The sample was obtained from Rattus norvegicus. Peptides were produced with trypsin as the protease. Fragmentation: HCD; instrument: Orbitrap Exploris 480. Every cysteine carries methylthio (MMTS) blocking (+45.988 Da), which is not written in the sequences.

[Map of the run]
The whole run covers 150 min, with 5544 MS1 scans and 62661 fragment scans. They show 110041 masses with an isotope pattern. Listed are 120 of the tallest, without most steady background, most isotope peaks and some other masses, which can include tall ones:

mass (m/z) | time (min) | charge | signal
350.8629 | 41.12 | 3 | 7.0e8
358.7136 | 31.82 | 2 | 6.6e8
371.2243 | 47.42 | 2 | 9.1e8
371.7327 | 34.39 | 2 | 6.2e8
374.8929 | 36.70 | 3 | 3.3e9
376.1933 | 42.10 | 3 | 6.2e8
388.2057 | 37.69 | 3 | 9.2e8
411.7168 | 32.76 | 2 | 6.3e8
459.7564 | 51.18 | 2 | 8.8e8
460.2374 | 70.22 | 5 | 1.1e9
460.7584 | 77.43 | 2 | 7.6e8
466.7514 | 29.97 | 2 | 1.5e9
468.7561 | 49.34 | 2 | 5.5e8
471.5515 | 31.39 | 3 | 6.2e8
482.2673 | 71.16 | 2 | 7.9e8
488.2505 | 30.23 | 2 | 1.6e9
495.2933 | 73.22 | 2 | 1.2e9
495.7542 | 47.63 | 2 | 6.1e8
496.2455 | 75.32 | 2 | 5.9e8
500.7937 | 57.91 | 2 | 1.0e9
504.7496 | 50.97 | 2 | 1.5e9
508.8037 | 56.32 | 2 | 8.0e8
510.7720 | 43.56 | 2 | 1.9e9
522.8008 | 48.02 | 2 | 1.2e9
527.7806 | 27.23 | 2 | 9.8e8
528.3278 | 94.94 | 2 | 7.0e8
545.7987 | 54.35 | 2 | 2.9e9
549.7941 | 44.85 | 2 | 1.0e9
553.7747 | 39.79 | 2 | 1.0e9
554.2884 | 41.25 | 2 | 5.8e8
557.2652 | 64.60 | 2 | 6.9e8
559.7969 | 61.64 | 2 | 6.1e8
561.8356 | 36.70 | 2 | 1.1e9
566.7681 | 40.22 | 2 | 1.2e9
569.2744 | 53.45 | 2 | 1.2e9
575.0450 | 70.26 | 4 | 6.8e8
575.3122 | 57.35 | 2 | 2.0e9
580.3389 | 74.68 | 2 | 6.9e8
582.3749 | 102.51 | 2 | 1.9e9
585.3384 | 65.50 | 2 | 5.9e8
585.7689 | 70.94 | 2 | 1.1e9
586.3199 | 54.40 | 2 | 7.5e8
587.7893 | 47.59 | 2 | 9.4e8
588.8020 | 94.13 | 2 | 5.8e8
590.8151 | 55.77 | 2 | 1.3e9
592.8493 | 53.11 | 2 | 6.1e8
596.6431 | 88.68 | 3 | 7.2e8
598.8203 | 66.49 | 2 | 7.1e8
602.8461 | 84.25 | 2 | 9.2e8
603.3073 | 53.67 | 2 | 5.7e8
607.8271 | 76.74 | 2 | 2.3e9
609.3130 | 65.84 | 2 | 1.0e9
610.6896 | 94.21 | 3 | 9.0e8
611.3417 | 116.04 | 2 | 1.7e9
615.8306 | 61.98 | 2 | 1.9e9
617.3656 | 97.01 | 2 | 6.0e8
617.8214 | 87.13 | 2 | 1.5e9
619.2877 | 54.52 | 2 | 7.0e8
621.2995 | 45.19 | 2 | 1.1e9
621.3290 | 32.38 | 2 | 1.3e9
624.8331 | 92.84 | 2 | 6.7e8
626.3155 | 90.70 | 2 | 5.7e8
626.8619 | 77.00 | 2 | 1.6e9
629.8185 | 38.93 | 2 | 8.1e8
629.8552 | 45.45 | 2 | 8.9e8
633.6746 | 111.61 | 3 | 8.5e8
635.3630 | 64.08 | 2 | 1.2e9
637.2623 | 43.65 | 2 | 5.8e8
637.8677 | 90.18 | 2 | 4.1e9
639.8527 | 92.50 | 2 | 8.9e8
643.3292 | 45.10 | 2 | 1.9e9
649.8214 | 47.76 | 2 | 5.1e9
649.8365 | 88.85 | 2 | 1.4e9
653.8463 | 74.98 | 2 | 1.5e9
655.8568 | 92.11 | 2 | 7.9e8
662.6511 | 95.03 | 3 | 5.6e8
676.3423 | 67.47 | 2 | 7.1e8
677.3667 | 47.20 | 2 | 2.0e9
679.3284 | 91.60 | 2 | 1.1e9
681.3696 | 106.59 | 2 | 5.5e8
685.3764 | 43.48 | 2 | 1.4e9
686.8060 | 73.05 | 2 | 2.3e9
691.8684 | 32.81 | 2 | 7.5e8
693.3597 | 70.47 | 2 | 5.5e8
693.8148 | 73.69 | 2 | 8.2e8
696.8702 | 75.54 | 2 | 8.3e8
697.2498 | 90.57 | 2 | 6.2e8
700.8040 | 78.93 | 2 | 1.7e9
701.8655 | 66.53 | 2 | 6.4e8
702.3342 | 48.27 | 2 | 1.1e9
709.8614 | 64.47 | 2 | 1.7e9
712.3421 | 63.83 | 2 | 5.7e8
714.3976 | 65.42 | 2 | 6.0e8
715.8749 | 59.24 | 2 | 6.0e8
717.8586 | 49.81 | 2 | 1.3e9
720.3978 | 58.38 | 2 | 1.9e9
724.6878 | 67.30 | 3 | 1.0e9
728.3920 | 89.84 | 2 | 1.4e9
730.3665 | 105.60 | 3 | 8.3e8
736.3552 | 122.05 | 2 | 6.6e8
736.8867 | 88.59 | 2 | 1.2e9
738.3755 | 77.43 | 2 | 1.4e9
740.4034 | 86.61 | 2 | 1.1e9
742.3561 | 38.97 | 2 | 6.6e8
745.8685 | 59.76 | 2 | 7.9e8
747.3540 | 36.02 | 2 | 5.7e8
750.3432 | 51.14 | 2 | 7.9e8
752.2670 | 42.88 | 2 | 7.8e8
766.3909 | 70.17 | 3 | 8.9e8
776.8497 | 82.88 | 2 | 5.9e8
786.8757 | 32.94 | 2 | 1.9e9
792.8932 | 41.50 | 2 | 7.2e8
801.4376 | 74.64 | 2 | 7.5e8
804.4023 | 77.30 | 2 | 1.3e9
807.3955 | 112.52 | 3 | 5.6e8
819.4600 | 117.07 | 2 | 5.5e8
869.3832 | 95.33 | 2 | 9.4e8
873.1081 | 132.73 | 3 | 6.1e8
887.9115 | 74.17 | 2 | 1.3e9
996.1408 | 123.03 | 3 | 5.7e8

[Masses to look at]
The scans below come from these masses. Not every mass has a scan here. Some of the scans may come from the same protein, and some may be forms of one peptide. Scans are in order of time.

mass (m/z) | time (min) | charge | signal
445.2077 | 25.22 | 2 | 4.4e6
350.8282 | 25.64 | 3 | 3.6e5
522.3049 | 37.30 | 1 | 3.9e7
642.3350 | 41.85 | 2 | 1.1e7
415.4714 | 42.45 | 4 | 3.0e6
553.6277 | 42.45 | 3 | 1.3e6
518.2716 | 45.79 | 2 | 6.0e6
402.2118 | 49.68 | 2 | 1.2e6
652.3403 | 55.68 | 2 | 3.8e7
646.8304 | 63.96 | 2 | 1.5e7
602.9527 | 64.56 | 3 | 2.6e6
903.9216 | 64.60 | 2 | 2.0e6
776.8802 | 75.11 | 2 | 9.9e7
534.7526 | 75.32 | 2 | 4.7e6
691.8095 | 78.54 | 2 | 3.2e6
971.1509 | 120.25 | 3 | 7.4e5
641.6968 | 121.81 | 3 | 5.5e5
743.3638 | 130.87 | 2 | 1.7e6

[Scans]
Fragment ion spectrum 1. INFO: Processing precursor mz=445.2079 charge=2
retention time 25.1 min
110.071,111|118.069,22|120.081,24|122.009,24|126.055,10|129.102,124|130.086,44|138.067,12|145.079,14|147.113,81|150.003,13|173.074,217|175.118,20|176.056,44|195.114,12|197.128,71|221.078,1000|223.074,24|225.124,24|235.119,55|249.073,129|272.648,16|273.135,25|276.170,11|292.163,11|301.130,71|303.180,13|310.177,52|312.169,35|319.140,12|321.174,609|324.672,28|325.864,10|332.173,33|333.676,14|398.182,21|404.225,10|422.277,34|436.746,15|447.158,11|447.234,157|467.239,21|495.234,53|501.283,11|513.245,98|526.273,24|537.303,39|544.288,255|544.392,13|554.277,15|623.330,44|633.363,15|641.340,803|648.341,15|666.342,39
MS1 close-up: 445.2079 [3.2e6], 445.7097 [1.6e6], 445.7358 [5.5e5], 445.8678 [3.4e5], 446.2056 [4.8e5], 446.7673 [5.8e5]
Suggested sequence: CVPPHYK
Estimated probability: 0.99
Source protein: Mitochondrial import inner membrane translocase subunit Tim10 (Timm10, P62074)
Interpreted peaks:
110.071,111 <H immonium>|118.069,22 <unassigned>|120.081,24 <unassigned>|122.009,24 <a1>|126.055,10 <unassigned>|129.102,124 <y1-18>|130.086,44 <y1-17>|138.067,12 <unassigned>|145.079,14 <unassigned>|147.113,81 <y1>|150.003,13 <unassigned>|173.074,217 <unassigned>|175.118,20 <unassigned>|176.056,44 <unassigned>|195.114,12 <int. PP>|197.128,71 <int. VP>|221.078,1000 <a2>|223.074,24 <unassigned>|225.124,24 <unassigned>|235.119,55 <int. PH>|249.073,129 <b2>|272.648,16 <y4^2>|273.135,25 <int. HY-28>|276.170,11 <unassigned>|292.163,11 <y2-18>|301.130,71 <int. HY>|303.180,13 <unassigned>|310.177,52 <y2>|312.169,35 <unassigned>|319.140,12 <unassigned>|321.174,609 <y5^2>|324.672,28 <unassigned>|325.864,10 <unassigned>|332.173,33 <int. PPH>|333.676,14 <unassigned>|398.182,21 <int. PHY>|404.225,10 <unassigned>|422.277,34 <unassigned>|436.746,15 <unassigned>|447.158,11 <unassigned>|447.234,157 <y3>|467.239,21 <unassigned>|495.234,53 <int. PPHY>|501.283,11 <unassigned>|513.245,98 <unassigned>|526.273,24 <y4-18>|537.303,39 <unassigned>|544.288,255 <y4>|544.392,13 <unassigned>|554.277,15 <unassigned>|623.330,44 <unassigned>|633.363,15 <unassigned>|641.340,803 <y5>|648.341,15 <unassigned>|666.342,39 <unassigned>

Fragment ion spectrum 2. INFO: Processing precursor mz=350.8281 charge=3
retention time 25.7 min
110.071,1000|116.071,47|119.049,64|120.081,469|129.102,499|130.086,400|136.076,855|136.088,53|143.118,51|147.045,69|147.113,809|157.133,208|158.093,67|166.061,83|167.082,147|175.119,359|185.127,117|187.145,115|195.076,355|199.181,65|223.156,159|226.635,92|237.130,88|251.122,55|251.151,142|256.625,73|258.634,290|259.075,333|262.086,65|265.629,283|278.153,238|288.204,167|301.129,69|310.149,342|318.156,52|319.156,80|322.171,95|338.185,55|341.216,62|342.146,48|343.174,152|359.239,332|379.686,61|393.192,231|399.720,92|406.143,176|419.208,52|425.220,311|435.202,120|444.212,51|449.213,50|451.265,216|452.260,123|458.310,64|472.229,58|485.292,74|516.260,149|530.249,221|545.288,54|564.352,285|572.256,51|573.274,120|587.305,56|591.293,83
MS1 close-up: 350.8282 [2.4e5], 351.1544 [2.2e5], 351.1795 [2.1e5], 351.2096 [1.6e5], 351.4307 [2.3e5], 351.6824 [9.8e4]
Suggested sequence: YEDIHSMR
Estimated probability: 0.99
Source protein: TBC1 domain family member 8B (Tbc1d8b, A0A0G2K9M5)
Interpreted peaks:
110.071,1000 <H immonium>|116.071,47 <unassigned>|119.049,64 <unassigned>|120.081,469 <unassigned>|129.102,499 <unassigned>|130.086,400 <unassigned>|136.076,855 <Y immonium>|136.088,53 <unassigned>|143.118,51 <unassigned>|147.045,69 <unassigned>|147.113,809 <unassigned>|157.133,208 <unassigned>|158.093,67 <y1-17>|166.061,83 <unassigned>|167.082,147 <unassigned>|175.119,359 <y1>|185.127,117 <unassigned>|187.145,115 <unassigned>|195.076,355 <unassigned>|199.181,65 <unassigned>|223.156,159 <unassigned>|226.635,92 <unassigned>|237.130,88 <unassigned>|251.122,55 <unassigned>|251.151,142 <unassigned>|256.625,73 <y4-18^2>|258.634,290 <unassigned>|259.075,333 <unassigned>|262.086,65 <unassigned>|265.629,283 <y4^2>|278.153,238 <unassigned>|288.204,167 <unassigned>|301.129,69 <unassigned>|310.149,342 <unassigned>|318.156,52 <unassigned>|319.156,80 <unassigned>|322.171,95 <y5^2>|338.185,55 <int. IHS>|341.216,62 <unassigned>|342.146,48 <unassigned>|343.174,152 <unassigned>|359.239,332 <unassigned>|379.686,61 <y6^2>|393.192,231 <y3>|399.720,92 <unassigned>|406.143,176 <unassigned>|419.208,52 <unassigned>|425.220,311 <unassigned>|435.202,120 <y7-18^2>|444.212,51 <unassigned>|449.213,50 <unassigned>|451.265,216 <unassigned>|452.260,123 <unassigned>|458.310,64 <unassigned>|472.229,58 <unassigned>|485.292,74 <unassigned>|516.260,149 <unassigned>|530.249,221 <y4>|545.288,54 <unassigned>|564.352,285 <unassigned>|572.256,51 <unassigned>|573.274,120 <unassigned>|587.305,56 <unassigned>|591.293,83 <unassigned>

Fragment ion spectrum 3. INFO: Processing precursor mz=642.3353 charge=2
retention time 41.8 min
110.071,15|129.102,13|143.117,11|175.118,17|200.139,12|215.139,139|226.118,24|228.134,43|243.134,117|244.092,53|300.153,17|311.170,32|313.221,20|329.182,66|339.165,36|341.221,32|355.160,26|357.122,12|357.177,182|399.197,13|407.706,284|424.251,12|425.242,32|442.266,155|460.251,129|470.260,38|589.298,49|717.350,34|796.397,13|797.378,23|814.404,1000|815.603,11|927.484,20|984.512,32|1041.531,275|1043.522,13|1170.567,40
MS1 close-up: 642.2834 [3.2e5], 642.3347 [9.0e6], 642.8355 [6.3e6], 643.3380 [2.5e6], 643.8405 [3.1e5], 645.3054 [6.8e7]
Suggested sequence: LEGGLPQEPTSR
Estimated probability: 0.99
Source protein: Alpha-adducin (Add1, Q63028)
Interpreted peaks:
110.071,15 <unassigned>|129.102,13 <unassigned>|143.117,11 <unassigned>|175.118,17 <y1>|200.139,12 <unassigned>|215.139,139 <a2>|226.118,24 <int. PQ>|228.134,43 <int. GGL>|243.134,117 <b2>|244.092,53 <int. EGG>|300.153,17 <b3>|311.170,32 <unassigned>|313.221,20 <unassigned>|329.182,66 <a4>|339.165,36 <b4-18>|341.221,32 <unassigned>|355.160,26 <int. PQE>|357.122,12 <unassigned>|357.177,182 <b4>|399.197,13 <y7-17^2>|407.706,284 <y7^2>|424.251,12 <unassigned>|425.242,32 <unassigned>|442.266,155 <a5>|460.251,129 <y4>|470.260,38 <b5>|589.298,49 <y5>|717.350,34 <y6>|796.397,13 <y7-18>|797.378,23 <y7-17>|814.404,1000 <y7>|815.603,11 <unassigned>|927.484,20 <y8>|984.512,32 <y9>|1041.531,275 <y10>|1043.522,13 <unassigned>|1170.567,40 <y11>

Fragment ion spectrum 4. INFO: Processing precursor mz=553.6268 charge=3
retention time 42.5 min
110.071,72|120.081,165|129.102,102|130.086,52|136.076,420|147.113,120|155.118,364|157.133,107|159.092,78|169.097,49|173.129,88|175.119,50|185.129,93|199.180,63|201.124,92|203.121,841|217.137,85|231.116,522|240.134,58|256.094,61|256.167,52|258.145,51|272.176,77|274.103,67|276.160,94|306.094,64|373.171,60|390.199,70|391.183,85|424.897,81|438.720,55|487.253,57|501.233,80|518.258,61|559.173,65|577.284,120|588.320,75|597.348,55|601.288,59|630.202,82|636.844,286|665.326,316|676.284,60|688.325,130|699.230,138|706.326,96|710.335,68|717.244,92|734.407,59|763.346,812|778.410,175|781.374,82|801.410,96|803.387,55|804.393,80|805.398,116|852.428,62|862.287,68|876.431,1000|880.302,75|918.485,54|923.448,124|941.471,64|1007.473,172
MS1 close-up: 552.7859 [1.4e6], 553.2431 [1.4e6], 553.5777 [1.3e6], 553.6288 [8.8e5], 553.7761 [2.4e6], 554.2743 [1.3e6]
Suggested sequence: EGSLPAAADLHTHAIR
Estimated probability: 0.90
Source protein: RCG59831, isoform CRA_b (rCG_59831, A6HQX2)
Interpreted peaks:
110.071,72 <H immonium>|120.081,165 <unassigned>|129.102,102 <unassigned>|130.086,52 <unassigned>|136.076,420 <unassigned>|147.113,120 <unassigned>|155.118,364 <unassigned>|157.133,107 <unassigned>|159.092,78 <unassigned>|169.097,49 <unassigned>|173.129,88 <unassigned>|175.119,50 <y1>|185.129,93 <unassigned>|199.180,63 <unassigned>|201.124,92 <unassigned>|203.121,841 <unassigned>|217.137,85 <unassigned>|231.116,522 <unassigned>|240.134,58 <unassigned>|256.094,61 <b3-18>|256.167,52 <unassigned>|258.145,51 <unassigned>|272.176,77 <unassigned>|274.103,67 <b3>|276.160,94 <unassigned>|306.094,64 <unassigned>|373.171,60 <unassigned>|390.199,70 <unassigned>|391.183,85 <unassigned>|424.897,81 <unassigned>|438.720,55 <unassigned>|487.253,57 <unassigned>|501.233,80 <unassigned>|518.258,61 <unassigned>|559.173,65 <unassigned>|577.284,120 <unassigned>|588.320,75 <y11^2>|597.348,55 <y5>|601.288,59 <unassigned>|630.202,82 <unassigned>|636.844,286 <y12^2>|665.326,316 <unassigned>|676.284,60 <unassigned>|688.325,130 <unassigned>|699.230,138 <unassigned>|706.326,96 <unassigned>|710.335,68 <unassigned>|717.244,92 <unassigned>|734.407,59 <y6>|763.346,812 <unassigned>|778.410,175 <unassigned>|781.374,82 <unassigned>|801.410,96 <unassigned>|803.387,55 <unassigned>|804.393,80 <unassigned>|805.398,116 <unassigned>|852.428,62 <unassigned>|862.287,68 <unassigned>|876.431,1000 <unassigned>|880.302,75 <unassigned>|918.485,54 <unassigned>|923.448,124 <unassigned>|941.471,64 <unassigned>|1007.473,172 <unassigned>
Another precursor seems to contribute: VMIGESVDEK (2+), giving 147.113: y1, 231.116: b2, 391.183: y3, 577.284: y5, 706.326: y6, 763.346: y7, 876.431: y8, 1007.473: y9

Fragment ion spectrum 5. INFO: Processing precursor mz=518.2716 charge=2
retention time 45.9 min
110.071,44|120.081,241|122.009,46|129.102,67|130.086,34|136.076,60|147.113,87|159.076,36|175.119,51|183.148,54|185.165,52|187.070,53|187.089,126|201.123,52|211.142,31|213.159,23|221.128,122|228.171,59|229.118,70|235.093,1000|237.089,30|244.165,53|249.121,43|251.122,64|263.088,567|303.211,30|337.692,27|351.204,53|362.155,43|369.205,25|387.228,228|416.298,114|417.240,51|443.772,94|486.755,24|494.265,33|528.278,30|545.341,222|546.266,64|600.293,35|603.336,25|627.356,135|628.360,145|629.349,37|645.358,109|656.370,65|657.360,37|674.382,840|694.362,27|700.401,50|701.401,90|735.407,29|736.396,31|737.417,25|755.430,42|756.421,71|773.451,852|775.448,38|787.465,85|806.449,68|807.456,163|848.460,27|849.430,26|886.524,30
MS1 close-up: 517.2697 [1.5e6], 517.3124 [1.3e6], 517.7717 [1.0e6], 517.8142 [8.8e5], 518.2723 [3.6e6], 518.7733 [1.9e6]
Suggested sequence: CLVEELRK
Estimated probability: 0.99
Source protein: Cytochrome P450 2C6 (Cyp2c6, P05178) (or a close relative)
Interpreted peaks:
110.071,44 <unassigned>|120.081,241 <unassigned>|122.009,46 <a1>|129.102,67 <y1-18>|130.086,34 <y1-17>|136.076,60 <unassigned>|147.113,87 <y1>|159.076,36 <unassigned>|175.119,51 <unassigned>|183.148,54 <unassigned>|185.165,52 <int. LV-28>|187.070,53 <unassigned>|187.089,126 <unassigned>|201.123,52 <int. VE-28>|211.142,31 <unassigned>|213.159,23 <int. LV>|221.128,122 <unassigned>|228.171,59 <unassigned>|229.118,70 <int. VE>|235.093,1000 <a2>|237.089,30 <unassigned>|244.165,53 <unassigned>|249.121,43 <unassigned>|251.122,64 <unassigned>|263.088,567 <b2>|303.211,30 <y2>|337.692,27 <y5^2>|351.204,53 <unassigned>|362.155,43 <b3>|369.205,25 <unassigned>|387.228,228 <y6^2>|416.298,114 <y3>|417.240,51 <unassigned>|443.772,94 <y7^2>|486.755,24 <unassigned>|494.265,33 <unassigned>|528.278,30 <int. EELR>|545.341,222 <y4>|546.266,64 <unassigned>|600.293,35 <unassigned>|603.336,25 <unassigned>|627.356,135 <unassigned>|628.360,145 <unassigned>|629.349,37 <unassigned>|645.358,109 <unassigned>|656.370,65 <y5-18>|657.360,37 <y5-17>|674.382,840 <y5>|694.362,27 <unassigned>|700.401,50 <unassigned>|701.401,90 <unassigned>|735.407,29 <unassigned>|736.396,31 <unassigned>|737.417,25 <unassigned>|755.430,42 <y6-18>|756.421,71 <y6-17>|773.451,852 <y6>|775.448,38 <unassigned>|787.465,85 <unassigned>|806.449,68 <unassigned>|807.456,163 <unassigned>|848.460,27 <unassigned>|849.430,26 <unassigned>|886.524,30 <y7>

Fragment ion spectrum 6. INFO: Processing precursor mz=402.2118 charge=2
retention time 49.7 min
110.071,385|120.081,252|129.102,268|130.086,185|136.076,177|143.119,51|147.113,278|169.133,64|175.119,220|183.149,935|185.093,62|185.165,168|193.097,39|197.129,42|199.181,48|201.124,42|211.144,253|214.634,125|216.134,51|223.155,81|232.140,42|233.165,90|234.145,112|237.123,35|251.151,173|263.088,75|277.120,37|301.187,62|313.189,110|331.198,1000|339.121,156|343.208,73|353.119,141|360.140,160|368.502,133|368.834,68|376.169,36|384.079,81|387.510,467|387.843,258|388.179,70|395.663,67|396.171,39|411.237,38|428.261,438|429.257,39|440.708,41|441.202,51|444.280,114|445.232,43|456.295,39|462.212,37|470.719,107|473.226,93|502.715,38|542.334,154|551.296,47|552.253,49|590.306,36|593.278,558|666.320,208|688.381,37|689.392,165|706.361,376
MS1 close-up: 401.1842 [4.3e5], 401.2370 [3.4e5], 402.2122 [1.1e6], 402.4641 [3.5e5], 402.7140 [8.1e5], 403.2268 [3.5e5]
Suggested sequence: PICLPSK
Estimated probability: 0.99
Source protein: Haptoglobin (Hp, P06866) (or a close relative)
Interpreted peaks:
110.071,385 <unassigned>|120.081,252 <unassigned>|129.102,268 <y1-18>|130.086,185 <y1-17>|136.076,177 <unassigned>|143.119,51 <unassigned>|147.113,278 <y1>|169.133,64 <unassigned>|175.119,220 <unassigned>|183.149,935 <a2>|185.093,62 <int. PS>|185.165,168 <unassigned>|193.097,39 <unassigned>|197.129,42 <unassigned>|199.181,48 <unassigned>|201.124,42 <unassigned>|211.144,253 <b2>|214.634,125 <unassigned>|216.134,51 <y2-18>|223.155,81 <unassigned>|232.140,42 <unassigned>|233.165,90 <unassigned>|234.145,112 <y2>|237.123,35 <unassigned>|251.151,173 <unassigned>|263.088,75 <int. IC>|277.120,37 <unassigned>|301.187,62 <unassigned>|313.189,110 <y3-18>|331.198,1000 <y3>|339.121,156 <unassigned>|343.208,73 <unassigned>|353.119,141 <unassigned>|360.140,160 <b3>|368.502,133 <unassigned>|368.834,68 <unassigned>|376.169,36 <int. ICL>|384.079,81 <unassigned>|387.510,467 <unassigned>|387.843,258 <unassigned>|388.179,70 <unassigned>|395.663,67 <unassigned>|396.171,39 <unassigned>|411.237,38 <unassigned>|428.261,438 <unassigned>|429.257,39 <unassigned>|440.708,41 <unassigned>|441.202,51 <unassigned>|444.280,114 <y4>|445.232,43 <a4>|456.295,39 <unassigned>|462.212,37 <unassigned>|470.719,107 <unassigned>|473.226,93 <b4>|502.715,38 <unassigned>|542.334,154 <unassigned>|551.296,47 <unassigned>|552.253,49 <unassigned>|590.306,36 <unassigned>|593.278,558 <y5>|666.320,208 <unassigned>|688.381,37 <unassigned>|689.392,165 <unassigned>|706.361,376 <y6>

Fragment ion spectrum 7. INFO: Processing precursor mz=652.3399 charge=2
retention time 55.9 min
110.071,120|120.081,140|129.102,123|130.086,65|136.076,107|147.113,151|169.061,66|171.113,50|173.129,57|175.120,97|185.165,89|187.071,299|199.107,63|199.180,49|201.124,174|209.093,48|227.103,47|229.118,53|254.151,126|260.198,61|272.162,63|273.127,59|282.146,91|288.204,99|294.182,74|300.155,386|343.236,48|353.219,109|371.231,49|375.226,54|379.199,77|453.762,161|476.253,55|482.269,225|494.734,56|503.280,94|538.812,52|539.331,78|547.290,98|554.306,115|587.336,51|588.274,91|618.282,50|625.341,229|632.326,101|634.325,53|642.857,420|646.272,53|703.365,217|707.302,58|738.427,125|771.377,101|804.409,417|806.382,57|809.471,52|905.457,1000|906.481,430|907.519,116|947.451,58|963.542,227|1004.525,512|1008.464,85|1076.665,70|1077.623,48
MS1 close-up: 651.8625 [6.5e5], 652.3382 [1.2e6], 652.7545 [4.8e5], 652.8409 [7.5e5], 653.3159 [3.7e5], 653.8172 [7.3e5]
Suggested sequence: EGIVTTAEQDIK
Estimated probability: 0.99
Source protein: Heat shock protein 75 kDa, mitochondrial (Trap1, Q5XHZ0)
Interpreted peaks:
110.071,120 <unassigned>|120.081,140 <unassigned>|129.102,123 <y1-18>|130.086,65 <y1-17>|136.076,107 <unassigned>|147.113,151 <y1>|169.061,66 <b2-18>|171.113,50 <int. GI>|173.129,57 <int. VT-28>|175.120,97 <unassigned>|185.165,89 <unassigned>|187.071,299 <b2>|199.107,63 <unassigned>|199.180,49 <unassigned>|201.124,174 <int. VT>|209.093,48 <unassigned>|227.103,47 <unassigned>|229.118,53 <int. DI>|254.151,126 <unassigned>|260.198,61 <y2>|272.162,63 <a3>|273.127,59 <unassigned>|282.146,91 <b3-18>|288.204,99 <unassigned>|294.182,74 <unassigned>|300.155,386 <b3>|343.236,48 <unassigned>|353.219,109 <unassigned>|371.231,49 <int. GIVT>|375.226,54 <y3>|379.199,77 <unassigned>|453.762,161 <unassigned>|476.253,55 <unassigned>|482.269,225 <unassigned>|494.734,56 <unassigned>|503.280,94 <y4>|538.812,52 <unassigned>|539.331,78 <unassigned>|547.290,98 <unassigned>|554.306,115 <unassigned>|587.336,51 <unassigned>|588.274,91 <unassigned>|618.282,50 <unassigned>|625.341,229 <unassigned>|632.326,101 <y5>|634.325,53 <unassigned>|642.857,420 <unassigned>|646.272,53 <unassigned>|703.365,217 <y6>|707.302,58 <unassigned>|738.427,125 <unassigned>|771.377,101 <unassigned>|804.409,417 <y7>|806.382,57 <unassigned>|809.471,52 <unassigned>|905.457,1000 <y8>|906.481,430 <unassigned>|907.519,116 <unassigned>|947.451,58 <unassigned>|963.542,227 <unassigned>|1004.525,512 <y9>|1008.464,85 <unassigned>|1076.665,70 <unassigned>|1077.623,48 <unassigned>
Another precursor seems to contribute: EPLGPALAHELR (2+), giving 175.120: y1, 227.103: b2, 288.204: y2, 554.306: y4, 625.341: y5, 738.427: y6, 963.542: y9

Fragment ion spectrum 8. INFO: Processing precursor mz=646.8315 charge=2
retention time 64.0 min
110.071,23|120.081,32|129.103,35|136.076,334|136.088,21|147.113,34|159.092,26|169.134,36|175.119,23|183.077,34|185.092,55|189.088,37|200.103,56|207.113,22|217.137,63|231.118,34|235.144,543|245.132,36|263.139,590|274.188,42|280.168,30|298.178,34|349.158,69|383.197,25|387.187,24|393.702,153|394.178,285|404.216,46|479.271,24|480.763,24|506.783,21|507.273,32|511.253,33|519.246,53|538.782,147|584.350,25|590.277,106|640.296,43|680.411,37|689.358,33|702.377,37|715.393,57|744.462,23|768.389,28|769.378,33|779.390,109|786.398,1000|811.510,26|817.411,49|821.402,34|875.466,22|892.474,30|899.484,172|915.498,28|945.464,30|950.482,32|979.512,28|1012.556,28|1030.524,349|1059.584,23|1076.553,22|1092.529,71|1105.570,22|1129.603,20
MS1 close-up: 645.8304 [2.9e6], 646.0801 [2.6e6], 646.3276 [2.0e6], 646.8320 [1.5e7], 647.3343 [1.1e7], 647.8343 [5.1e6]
Suggested sequence: YVMLPVADQEK
Estimated probability: 0.99
Source protein: Haptoglobin (Hp, P06866)
Interpreted peaks:
110.071,23 <unassigned>|120.081,32 <unassigned>|129.103,35 <y1-18>|136.076,334 <Y immonium>|136.088,21 <unassigned>|147.113,34 <y1>|159.092,26 <unassigned>|169.134,36 <unassigned>|175.119,23 <unassigned>|183.077,34 <unassigned>|185.092,55 <unassigned>|189.088,37 <unassigned>|200.103,56 <unassigned>|207.113,22 <unassigned>|217.137,63 <unassigned>|231.118,34 <int. VM>|235.144,543 <a2>|245.132,36 <b2-18>|263.139,590 <b2>|274.188,42 <unassigned>|280.168,30 <unassigned>|298.178,34 <unassigned>|349.158,69 <unassigned>|383.197,25 <unassigned>|387.187,24 <y3-17>|393.702,153 <y7^2>|394.178,285 <b3>|404.216,46 <y3>|479.271,24 <a4>|480.763,24 <unassigned>|506.783,21 <unassigned>|507.273,32 <b4>|511.253,33 <int. PVADQ>|519.246,53 <y4>|538.782,147 <unassigned>|584.350,25 <unassigned>|590.277,106 <y5>|640.296,43 <int. PVADQE>|680.411,37 <unassigned>|689.358,33 <y6>|702.377,37 <unassigned>|715.393,57 <unassigned>|744.462,23 <unassigned>|768.389,28 <y7-18>|769.378,33 <y7-17>|779.390,109 <unassigned>|786.398,1000 <y7>|811.510,26 <unassigned>|817.411,49 <unassigned>|821.402,34 <unassigned>|875.466,22 <unassigned>|892.474,30 <unassigned>|899.484,172 <y8>|915.498,28 <unassigned>|945.464,30 <unassigned>|950.482,32 <unassigned>|979.512,28 <unassigned>|1012.556,28 <unassigned>|1030.524,349 <y9>|1059.584,23 <unassigned>|1076.553,22 <unassigned>|1092.529,71 <unassigned>|1105.570,22 <unassigned>|1129.603,20 <y10>

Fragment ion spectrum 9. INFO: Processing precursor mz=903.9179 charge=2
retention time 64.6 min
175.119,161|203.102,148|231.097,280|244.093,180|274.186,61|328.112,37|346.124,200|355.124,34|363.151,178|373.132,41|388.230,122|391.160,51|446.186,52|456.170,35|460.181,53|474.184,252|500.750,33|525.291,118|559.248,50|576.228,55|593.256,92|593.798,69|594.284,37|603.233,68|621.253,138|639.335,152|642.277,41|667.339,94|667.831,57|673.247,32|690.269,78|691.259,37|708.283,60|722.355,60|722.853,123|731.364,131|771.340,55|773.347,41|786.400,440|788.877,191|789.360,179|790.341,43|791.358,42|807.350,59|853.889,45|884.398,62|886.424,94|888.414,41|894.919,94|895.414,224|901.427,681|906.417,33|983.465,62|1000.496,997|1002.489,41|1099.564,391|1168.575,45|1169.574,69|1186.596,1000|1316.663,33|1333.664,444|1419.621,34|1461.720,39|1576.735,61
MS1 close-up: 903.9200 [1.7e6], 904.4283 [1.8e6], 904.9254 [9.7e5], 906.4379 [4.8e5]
Suggested sequence: TEDQFSVVDFNHNVR
Estimated probability: 0.90
Source protein: Inter-alpha-trypsin inhibitor heavy chain 2 (Itih2, A0A8I5ZVC4)
Interpreted peaks:
175.119,161 <y1>|203.102,148 <a2>|231.097,280 <b2>|244.093,180 <int. DQ>|274.186,61 <y2>|328.112,37 <b3-18>|346.124,200 <b3>|355.124,34 <int. EDQ-18>|363.151,178 <unassigned>|373.132,41 <int. EDQ>|388.230,122 <y3>|391.160,51 <int. DQF>|446.186,52 <a4>|456.170,35 <b4-18>|460.181,53 <unassigned>|474.184,252 <b4>|500.750,33 <y8^2>|525.291,118 <y4>|559.248,50 <unassigned>|576.228,55 <unassigned>|593.256,92 <a5>|593.798,69 <y10^2>|594.284,37 <unassigned>|603.233,68 <unassigned>|621.253,138 <b5>|639.335,152 <y5>|642.277,41 <unassigned>|667.339,94 <y11^2>|667.831,57 <unassigned>|673.247,32 <unassigned>|690.269,78 <b6-18>|691.259,37 <b6-17>|708.283,60 <b6>|722.355,60 <y12-18^2>|722.853,123 <y12-17^2>|731.364,131 <y12^2>|771.340,55 <unassigned>|773.347,41 <unassigned>|786.400,440 <y6>|788.877,191 <y13^2>|789.360,179 <unassigned>|790.341,43 <unassigned>|791.358,42 <unassigned>|807.350,59 <b7>|853.889,45 <unassigned>|884.398,62 <y7-17>|886.424,94 <unassigned>|888.414,41 <b8-18>|894.919,94 <precursor-18^2>|895.414,224 <precursor-17^2>|901.427,681 <y7>|906.417,33 <b8>|983.465,62 <y8-17>|1000.496,997 <y8>|1002.489,41 <unassigned>|1099.564,391 <y9>|1168.575,45 <y10-18>|1169.574,69 <y10-17>|1186.596,1000 <y10>|1316.663,33 <unassigned>|1333.664,444 <y11>|1419.621,34 <b12>|1461.720,39 <y12>|1576.735,61 <y13>

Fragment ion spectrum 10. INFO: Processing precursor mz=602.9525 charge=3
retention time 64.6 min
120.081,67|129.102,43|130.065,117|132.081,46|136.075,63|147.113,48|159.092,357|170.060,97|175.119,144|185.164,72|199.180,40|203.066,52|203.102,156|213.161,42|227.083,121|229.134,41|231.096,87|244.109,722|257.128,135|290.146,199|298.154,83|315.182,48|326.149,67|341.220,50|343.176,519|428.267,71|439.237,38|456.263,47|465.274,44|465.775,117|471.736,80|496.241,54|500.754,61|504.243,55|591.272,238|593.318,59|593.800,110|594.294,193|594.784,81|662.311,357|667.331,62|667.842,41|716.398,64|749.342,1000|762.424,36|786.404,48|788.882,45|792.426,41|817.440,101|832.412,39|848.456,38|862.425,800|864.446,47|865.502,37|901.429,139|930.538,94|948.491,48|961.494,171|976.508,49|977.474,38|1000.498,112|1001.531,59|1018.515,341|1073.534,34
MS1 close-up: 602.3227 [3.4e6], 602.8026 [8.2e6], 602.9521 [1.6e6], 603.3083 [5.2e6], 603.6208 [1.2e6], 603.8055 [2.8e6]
Same neutral mass as scan 9, in a different charge state and at about the same time. The peaks in common include that scan's y1, y6, y7, y8, y8^2, y10^2, y11^2 and y13^2.
Suggested sequence: TEDQFSVVDFNHNVR
Estimated probability: 0.90
Source protein: Inter-alpha-trypsin inhibitor heavy chain 2 (Itih2, A0A8I5ZVC4)
Interpreted peaks:
120.081,67 <F immonium>|129.102,43 <unassigned>|130.065,117 <unassigned>|132.081,46 <unassigned>|136.075,63 <unassigned>|147.113,48 <unassigned>|159.092,357 <unassigned>|170.060,97 <unassigned>|175.119,144 <y1>|185.164,72 <unassigned>|199.180,40 <unassigned>|203.066,52 <unassigned>|203.102,156 <a2>|213.161,42 <unassigned>|227.083,121 <unassigned>|229.134,41 <unassigned>|231.096,87 <b2>|244.109,722 <unassigned>|257.128,135 <unassigned>|290.146,199 <unassigned>|298.154,83 <unassigned>|315.182,48 <unassigned>|326.149,67 <unassigned>|341.220,50 <unassigned>|343.176,519 <unassigned>|428.267,71 <unassigned>|439.237,38 <unassigned>|456.263,47 <unassigned>|465.274,44 <unassigned>|465.775,117 <unassigned>|471.736,80 <unassigned>|496.241,54 <unassigned>|500.754,61 <y8^2>|504.243,55 <unassigned>|591.272,238 <unassigned>|593.318,59 <unassigned>|593.800,110 <y10^2>|594.294,193 <unassigned>|594.784,81 <unassigned>|662.311,357 <unassigned>|667.331,62 <y11^2>|667.842,41 <unassigned>|716.398,64 <unassigned>|749.342,1000 <unassigned>|762.424,36 <unassigned>|786.404,48 <y6>|788.882,45 <y13^2>|792.426,41 <unassigned>|817.440,101 <unassigned>|832.412,39 <unassigned>|848.456,38 <unassigned>|862.425,800 <unassigned>|864.446,47 <unassigned>|865.502,37 <unassigned>|901.429,139 <y7>|930.538,94 <unassigned>|948.491,48 <unassigned>|961.494,171 <unassigned>|976.508,49 <unassigned>|977.474,38 <unassigned>|1000.498,112 <y8>|1001.531,59 <unassigned>|1018.515,341 <unassigned>|1073.534,34 <unassigned>

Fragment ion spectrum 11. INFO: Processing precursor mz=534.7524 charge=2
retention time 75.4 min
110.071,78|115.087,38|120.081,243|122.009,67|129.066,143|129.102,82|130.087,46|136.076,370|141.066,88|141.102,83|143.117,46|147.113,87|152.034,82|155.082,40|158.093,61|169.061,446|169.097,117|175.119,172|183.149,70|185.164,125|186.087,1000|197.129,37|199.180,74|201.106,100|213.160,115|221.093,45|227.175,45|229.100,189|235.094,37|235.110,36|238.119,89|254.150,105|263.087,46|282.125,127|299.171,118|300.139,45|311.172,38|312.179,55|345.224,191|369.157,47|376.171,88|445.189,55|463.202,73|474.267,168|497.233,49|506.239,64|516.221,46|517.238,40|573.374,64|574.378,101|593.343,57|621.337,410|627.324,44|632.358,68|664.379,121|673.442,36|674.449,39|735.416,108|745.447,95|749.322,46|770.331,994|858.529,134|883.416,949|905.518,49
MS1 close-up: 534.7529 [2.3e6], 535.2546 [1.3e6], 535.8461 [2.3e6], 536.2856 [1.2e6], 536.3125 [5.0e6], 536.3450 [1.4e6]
Suggested sequence: GQLCFEGLR
Estimated probability: 0.99
Source protein: Plectin (Plec, P30427)
Interpreted peaks:
110.071,78 <unassigned>|115.087,38 <unassigned>|120.081,243 <F immonium>|122.009,67 <unassigned>|129.066,143 <unassigned>|129.102,82 <unassigned>|130.087,46 <unassigned>|136.076,370 <unassigned>|141.066,88 <unassigned>|141.102,83 <unassigned>|143.117,46 <unassigned>|147.113,87 <unassigned>|152.034,82 <unassigned>|155.082,40 <unassigned>|158.093,61 <a2>|169.061,446 <b2-17>|169.097,117 <unassigned>|175.119,172 <y1>|183.149,70 <unassigned>|185.164,125 <unassigned>|186.087,1000 <b2>|197.129,37 <unassigned>|199.180,74 <unassigned>|201.106,100 <unassigned>|213.160,115 <unassigned>|221.093,45 <unassigned>|227.175,45 <unassigned>|229.100,189 <unassigned>|235.094,37 <int. LC-28>|235.110,36 <unassigned>|238.119,89 <unassigned>|254.150,105 <unassigned>|263.087,46 <int. LC>|282.125,127 <unassigned>|299.171,118 <b3>|300.139,45 <unassigned>|311.172,38 <y5^2>|312.179,55 <unassigned>|345.224,191 <y3>|369.157,47 <unassigned>|376.171,88 <unassigned>|445.189,55 <unassigned>|463.202,73 <unassigned>|474.267,168 <y4>|497.233,49 <y8-18^2>|506.239,64 <y8^2>|516.221,46 <unassigned>|517.238,40 <unassigned>|573.374,64 <unassigned>|574.378,101 <unassigned>|593.343,57 <unassigned>|621.337,410 <y5>|627.324,44 <unassigned>|632.358,68 <unassigned>|664.379,121 <unassigned>|673.442,36 <unassigned>|674.449,39 <unassigned>|735.416,108 <unassigned>|745.447,95 <unassigned>|749.322,46 <unassigned>|770.331,994 <y6>|858.529,134 <unassigned>|883.416,949 <y7>|905.518,49 <unassigned>

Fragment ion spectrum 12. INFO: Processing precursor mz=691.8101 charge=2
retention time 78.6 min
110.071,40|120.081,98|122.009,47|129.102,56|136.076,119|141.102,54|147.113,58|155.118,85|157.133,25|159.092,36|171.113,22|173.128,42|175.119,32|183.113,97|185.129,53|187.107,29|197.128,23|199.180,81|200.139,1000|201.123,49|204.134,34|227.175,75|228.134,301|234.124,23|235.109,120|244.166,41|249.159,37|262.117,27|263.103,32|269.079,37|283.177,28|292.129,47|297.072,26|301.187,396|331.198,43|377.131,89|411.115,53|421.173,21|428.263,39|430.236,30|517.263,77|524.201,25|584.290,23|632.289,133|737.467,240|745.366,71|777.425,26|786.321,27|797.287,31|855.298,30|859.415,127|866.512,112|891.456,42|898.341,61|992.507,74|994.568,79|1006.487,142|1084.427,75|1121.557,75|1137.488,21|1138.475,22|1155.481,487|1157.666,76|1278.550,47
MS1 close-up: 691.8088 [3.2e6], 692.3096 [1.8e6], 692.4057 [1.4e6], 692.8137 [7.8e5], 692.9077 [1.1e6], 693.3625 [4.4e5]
Suggested sequence: NICFNIDSEPGK
Estimated probability: 0.99
Source protein: Inter-alpha-trypsin inhibitor heavy chain 2 (Itih2, A0A8I5ZVC4)
Interpreted peaks:
110.071,40 <unassigned>|120.081,98 <F immonium>|122.009,47 <unassigned>|129.102,56 <y1-18>|136.076,119 <unassigned>|141.102,54 <unassigned>|147.113,58 <y1>|155.118,85 <unassigned>|157.133,25 <unassigned>|159.092,36 <unassigned>|171.113,22 <unassigned>|173.128,42 <unassigned>|175.119,32 <unassigned>|183.113,97 <unassigned>|185.129,53 <unassigned>|187.107,29 <y2-17>|197.128,23 <unassigned>|199.180,81 <unassigned>|200.139,1000 <a2>|201.123,49 <unassigned>|204.134,34 <y2>|227.175,75 <unassigned>|228.134,301 <b2>|234.124,23 <int. FN-28>|235.109,120 <unassigned>|244.166,41 <unassigned>|249.159,37 <unassigned>|262.117,27 <int. FN>|263.103,32 <unassigned>|269.079,37 <int. CF-28>|283.177,28 <y3-18>|292.129,47 <unassigned>|297.072,26 <int. CF>|301.187,396 <y3>|331.198,43 <unassigned>|377.131,89 <b3>|411.115,53 <int. CFN>|421.173,21 <unassigned>|428.263,39 <unassigned>|430.236,30 <unassigned>|517.263,77 <y5>|524.201,25 <b4>|584.290,23 <unassigned>|632.289,133 <y6>|737.467,240 <unassigned>|745.366,71 <y7>|777.425,26 <unassigned>|786.321,27 <unassigned>|797.287,31 <unassigned>|855.298,30 <unassigned>|859.415,127 <y8>|866.512,112 <unassigned>|891.456,42 <unassigned>|898.341,61 <unassigned>|992.507,74 <unassigned>|994.568,79 <unassigned>|1006.487,142 <y9>|1084.427,75 <unassigned>|1121.557,75 <unassigned>|1137.488,21 <unassigned>|1138.475,22 <unassigned>|1155.481,487 <y10>|1157.666,76 <unassigned>|1278.550,47 <unassigned>

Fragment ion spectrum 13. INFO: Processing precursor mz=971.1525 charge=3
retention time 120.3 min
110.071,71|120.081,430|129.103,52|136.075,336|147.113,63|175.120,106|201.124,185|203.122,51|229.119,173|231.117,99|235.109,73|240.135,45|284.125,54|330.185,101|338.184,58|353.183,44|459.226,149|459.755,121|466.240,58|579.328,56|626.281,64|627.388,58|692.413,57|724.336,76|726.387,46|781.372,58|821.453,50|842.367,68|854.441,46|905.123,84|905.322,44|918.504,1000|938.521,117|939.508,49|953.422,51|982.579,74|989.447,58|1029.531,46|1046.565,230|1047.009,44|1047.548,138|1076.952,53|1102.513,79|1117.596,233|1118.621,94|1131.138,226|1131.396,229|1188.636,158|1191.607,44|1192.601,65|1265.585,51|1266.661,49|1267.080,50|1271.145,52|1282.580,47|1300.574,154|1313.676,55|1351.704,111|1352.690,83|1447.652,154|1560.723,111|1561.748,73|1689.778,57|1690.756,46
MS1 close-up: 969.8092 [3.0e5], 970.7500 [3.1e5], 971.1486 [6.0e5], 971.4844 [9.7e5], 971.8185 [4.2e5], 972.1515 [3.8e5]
Suggested sequence: MVVEPGLQDDSEFLYAAQPELLQYR
Estimated probability: 0.99
Source protein: NBAS subunit of NRZ tethering complex (Nbas, F1M0U5)
Interpreted peaks:
110.071,71 <unassigned>|120.081,430 <F immonium>|129.103,52 <unassigned>|136.075,336 <Y immonium>|147.113,63 <unassigned>|175.120,106 <y1>|201.124,185 <int. VE-28>|203.122,51 <a2>|229.119,173 <int. VE>|231.117,99 <b2>|235.109,73 <int. YA>|240.135,45 <unassigned>|284.125,54 <int. EPG>|330.185,101 <b3>|338.184,58 <y2>|353.183,44 <unassigned>|459.226,149 <b4>|459.755,121 <y7^2>|466.240,58 <y3>|579.328,56 <y4>|626.281,64 <int. PGLQDD>|627.388,58 <unassigned>|692.413,57 <y5>|724.336,76 <unassigned>|726.387,46 <b7>|781.372,58 <unassigned>|821.453,50 <y6>|842.367,68 <unassigned>|854.441,46 <b8>|905.123,84 <unassigned>|905.322,44 <unassigned>|918.504,1000 <y7>|938.521,117 <unassigned>|939.508,49 <unassigned>|953.422,51 <unassigned>|982.579,74 <unassigned>|989.447,58 <unassigned>|1029.531,46 <y8-17>|1046.565,230 <y8>|1047.009,44 <unassigned>|1047.548,138 <unassigned>|1076.952,53 <unassigned>|1102.513,79 <unassigned>|1117.596,233 <y9>|1118.621,94 <unassigned>|1131.138,226 <unassigned>|1131.396,229 <unassigned>|1188.636,158 <y10>|1191.607,44 <unassigned>|1192.601,65 <unassigned>|1265.585,51 <unassigned>|1266.661,49 <unassigned>|1267.080,50 <unassigned>|1271.145,52 <unassigned>|1282.580,47 <b12-18>|1300.574,154 <b12>|1313.676,55 <unassigned>|1351.704,111 <y11>|1352.690,83 <unassigned>|1447.652,154 <b13>|1560.723,111 <b14>|1561.748,73 <unassigned>|1689.778,57 <unassigned>|1690.756,46 <unassigned>

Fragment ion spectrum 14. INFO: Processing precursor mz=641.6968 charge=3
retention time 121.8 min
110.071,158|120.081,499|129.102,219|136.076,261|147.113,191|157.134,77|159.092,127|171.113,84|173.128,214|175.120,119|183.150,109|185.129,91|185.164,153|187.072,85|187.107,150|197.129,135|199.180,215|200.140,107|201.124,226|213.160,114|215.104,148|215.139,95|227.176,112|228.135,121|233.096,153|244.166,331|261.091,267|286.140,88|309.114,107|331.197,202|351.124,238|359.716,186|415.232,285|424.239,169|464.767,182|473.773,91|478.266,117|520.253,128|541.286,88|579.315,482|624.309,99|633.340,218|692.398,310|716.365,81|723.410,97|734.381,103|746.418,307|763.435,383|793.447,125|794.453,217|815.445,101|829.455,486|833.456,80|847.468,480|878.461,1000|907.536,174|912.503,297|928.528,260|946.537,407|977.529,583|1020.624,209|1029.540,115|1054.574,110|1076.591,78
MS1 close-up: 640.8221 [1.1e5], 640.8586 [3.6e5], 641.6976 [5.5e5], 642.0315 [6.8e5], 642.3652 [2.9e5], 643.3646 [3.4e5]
Suggested sequence: LGPHDLITVVDAITFSPK
Estimated probability: 0.99
Source protein: NBAS subunit of NRZ tethering complex (Nbas, F1M0U5)
Interpreted peaks:
110.071,158 <H immonium>|120.081,499 <F immonium>|129.102,219 <y1-18>|136.076,261 <unassigned>|147.113,191 <y1>|157.134,77 <int. AI-28>|159.092,127 <unassigned>|171.113,84 <b2>|173.128,214 <int. TV-28>|175.120,119 <unassigned>|183.150,109 <unassigned>|185.129,91 <int. AI>|185.164,153 <unassigned>|187.072,85 <int. DA>|187.107,150 <int. VD-28>|197.129,135 <int. IT-18>|199.180,215 <int. LI-28>|200.140,107 <unassigned>|201.124,226 <int. TV>|213.160,114 <unassigned>|215.104,148 <int. VD>|215.139,95 <int. IT>|227.176,112 <int. LI>|228.135,121 <unassigned>|233.096,153 <unassigned>|244.166,331 <y2>|261.091,267 <unassigned>|286.140,88 <int. VDA>|309.114,107 <unassigned>|331.197,202 <y3>|351.124,238 <unassigned>|359.716,186 <unassigned>|415.232,285 <b8-18^2>|424.239,169 <b8^2>|464.767,182 <b9-18^2>|473.773,91 <b9^2>|478.266,117 <y4>|520.253,128 <b5>|541.286,88 <unassigned>|579.315,482 <y5>|624.309,99 <unassigned>|633.340,218 <b6>|692.398,310 <y6>|716.365,81 <unassigned>|723.410,97 <b14^2>|734.381,103 <unassigned>|746.418,307 <b7>|763.435,383 <y7>|793.447,125 <unassigned>|794.453,217 <unassigned>|815.445,101 <unassigned>|829.455,486 <b8-18>|833.456,80 <unassigned>|847.468,480 <b8>|878.461,1000 <y8>|907.536,174 <unassigned>|912.503,297 <unassigned>|928.528,260 <b9-18>|946.537,407 <b9>|977.529,583 <y9>|1020.624,209 <unassigned>|1029.540,115 <unassigned>|1054.574,110 <unassigned>|1076.591,78 <y10>

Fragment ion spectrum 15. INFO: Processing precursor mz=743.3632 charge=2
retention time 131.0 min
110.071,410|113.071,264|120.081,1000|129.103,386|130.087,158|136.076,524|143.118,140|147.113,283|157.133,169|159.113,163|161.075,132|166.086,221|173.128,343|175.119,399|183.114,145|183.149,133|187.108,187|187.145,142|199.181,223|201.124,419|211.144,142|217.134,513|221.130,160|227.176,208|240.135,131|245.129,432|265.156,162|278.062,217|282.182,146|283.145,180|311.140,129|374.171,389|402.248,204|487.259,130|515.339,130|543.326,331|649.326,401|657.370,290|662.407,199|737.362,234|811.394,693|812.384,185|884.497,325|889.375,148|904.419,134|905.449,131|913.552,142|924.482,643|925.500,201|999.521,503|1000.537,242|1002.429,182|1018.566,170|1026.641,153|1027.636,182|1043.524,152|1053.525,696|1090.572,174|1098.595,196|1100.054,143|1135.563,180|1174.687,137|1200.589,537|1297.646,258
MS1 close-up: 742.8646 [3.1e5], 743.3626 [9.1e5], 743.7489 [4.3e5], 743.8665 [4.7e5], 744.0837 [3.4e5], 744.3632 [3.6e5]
Suggested sequence: GMPFELCFLVQR
Estimated probability: 0.90
Source protein: Galectin-9 (Lgals9, P97840)
Interpreted peaks:
110.071,410 <unassigned>|113.071,264 <unassigned>|120.081,1000 <F immonium>|129.103,386 <unassigned>|130.087,158 <unassigned>|136.076,524 <unassigned>|143.118,140 <unassigned>|147.113,283 <unassigned>|157.133,169 <unassigned>|159.113,163 <unassigned>|161.075,132 <a2>|166.086,221 <unassigned>|173.128,343 <unassigned>|175.119,399 <y1>|183.114,145 <unassigned>|183.149,133 <unassigned>|187.108,187 <unassigned>|187.145,142 <unassigned>|199.181,223 <unassigned>|201.124,419 <unassigned>|211.144,142 <unassigned>|217.134,513 <unassigned>|221.130,160 <unassigned>|227.176,208 <unassigned>|240.135,131 <unassigned>|245.129,432 <unassigned>|265.156,162 <unassigned>|278.062,217 <unassigned>|282.182,146 <unassigned>|283.145,180 <unassigned>|311.140,129 <unassigned>|374.171,389 <int. PFE>|402.248,204 <y3>|487.259,130 <int. PFEL>|515.339,130 <y4>|543.326,331 <unassigned>|649.326,401 <y10^2>|657.370,290 <unassigned>|662.407,199 <y5>|737.362,234 <unassigned>|811.394,693 <y6>|812.384,185 <unassigned>|884.497,325 <unassigned>|889.375,148 <unassigned>|904.419,134 <unassigned>|905.449,131 <unassigned>|913.552,142 <unassigned>|924.482,643 <y7>|925.500,201 <unassigned>|999.521,503 <unassigned>|1000.537,242 <unassigned>|1002.429,182 <unassigned>|1018.566,170 <unassigned>|1026.641,153 <unassigned>|1027.636,182 <unassigned>|1043.524,152 <unassigned>|1053.525,696 <y8>|1090.572,174 <unassigned>|1098.595,196 <unassigned>|1100.054,143 <unassigned>|1135.563,180 <unassigned>|1174.687,137 <unassigned>|1200.589,537 <y9>|1297.646,258 <y10>

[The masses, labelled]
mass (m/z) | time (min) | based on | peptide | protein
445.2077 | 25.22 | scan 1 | CVPPHYK | Timm10
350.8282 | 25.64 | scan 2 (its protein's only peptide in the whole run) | YEDIHSMR | Tbc1d8b (rests on one peptide)
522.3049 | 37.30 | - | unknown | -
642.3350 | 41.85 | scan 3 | LEGGLPQEPTSR | Add1
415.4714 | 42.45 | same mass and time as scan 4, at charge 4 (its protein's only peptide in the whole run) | EGSLPAAADLHTHAIR | RCG59831, isoform CRA_b (A6HQX2) (rests on one peptide)
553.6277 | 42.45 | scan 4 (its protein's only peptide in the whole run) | EGSLPAAADLHTHAIR | RCG59831, isoform CRA_b (A6HQX2) (rests on one peptide)
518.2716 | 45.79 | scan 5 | CLVEELRK | Cyp2c6 (or a close relative)
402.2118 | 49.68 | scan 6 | PICLPSK | Hp (or a close relative)
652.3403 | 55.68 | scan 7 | EGIVTTAEQDIK | Trap1
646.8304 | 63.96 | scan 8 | YVMLPVADQEK | Hp
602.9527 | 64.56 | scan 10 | TEDQFSVVDFNHNVR | Itih2
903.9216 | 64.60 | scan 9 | TEDQFSVVDFNHNVR | Itih2
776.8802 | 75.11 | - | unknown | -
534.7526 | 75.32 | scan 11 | GQLCFEGLR | Plec
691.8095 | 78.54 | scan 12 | NICFNIDSEPGK | Itih2
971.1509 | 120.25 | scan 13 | MVVEPGLQDDSEFLYAAQPELLQYR | Nbas
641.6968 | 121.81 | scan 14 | LGPHDLITVVDAITFSPK | Nbas
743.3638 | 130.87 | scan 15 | GMPFELCFLVQR | Lgals9

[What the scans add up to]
- Scans 6 and 8: 2 peptides of Haptoglobin (Hp, P06866). These scans cover residues 205-211 and 239-249 of its 347 residues. 1 of the peptides could also come from a close relative.
- Scans 9, 10 and 12: 2 peptides of Inter-alpha-trypsin inhibitor heavy chain 2 (Itih2, A0A8I5ZVC4). These scans cover residues 346-360 and 719-730 of its 950 residues.
- Scans 13 and 14: 2 peptides of NBAS subunit of NRZ tethering complex (Nbas, F1M0U5). These scans cover residues 843-867 and 1909-1926 of its 2393 residues.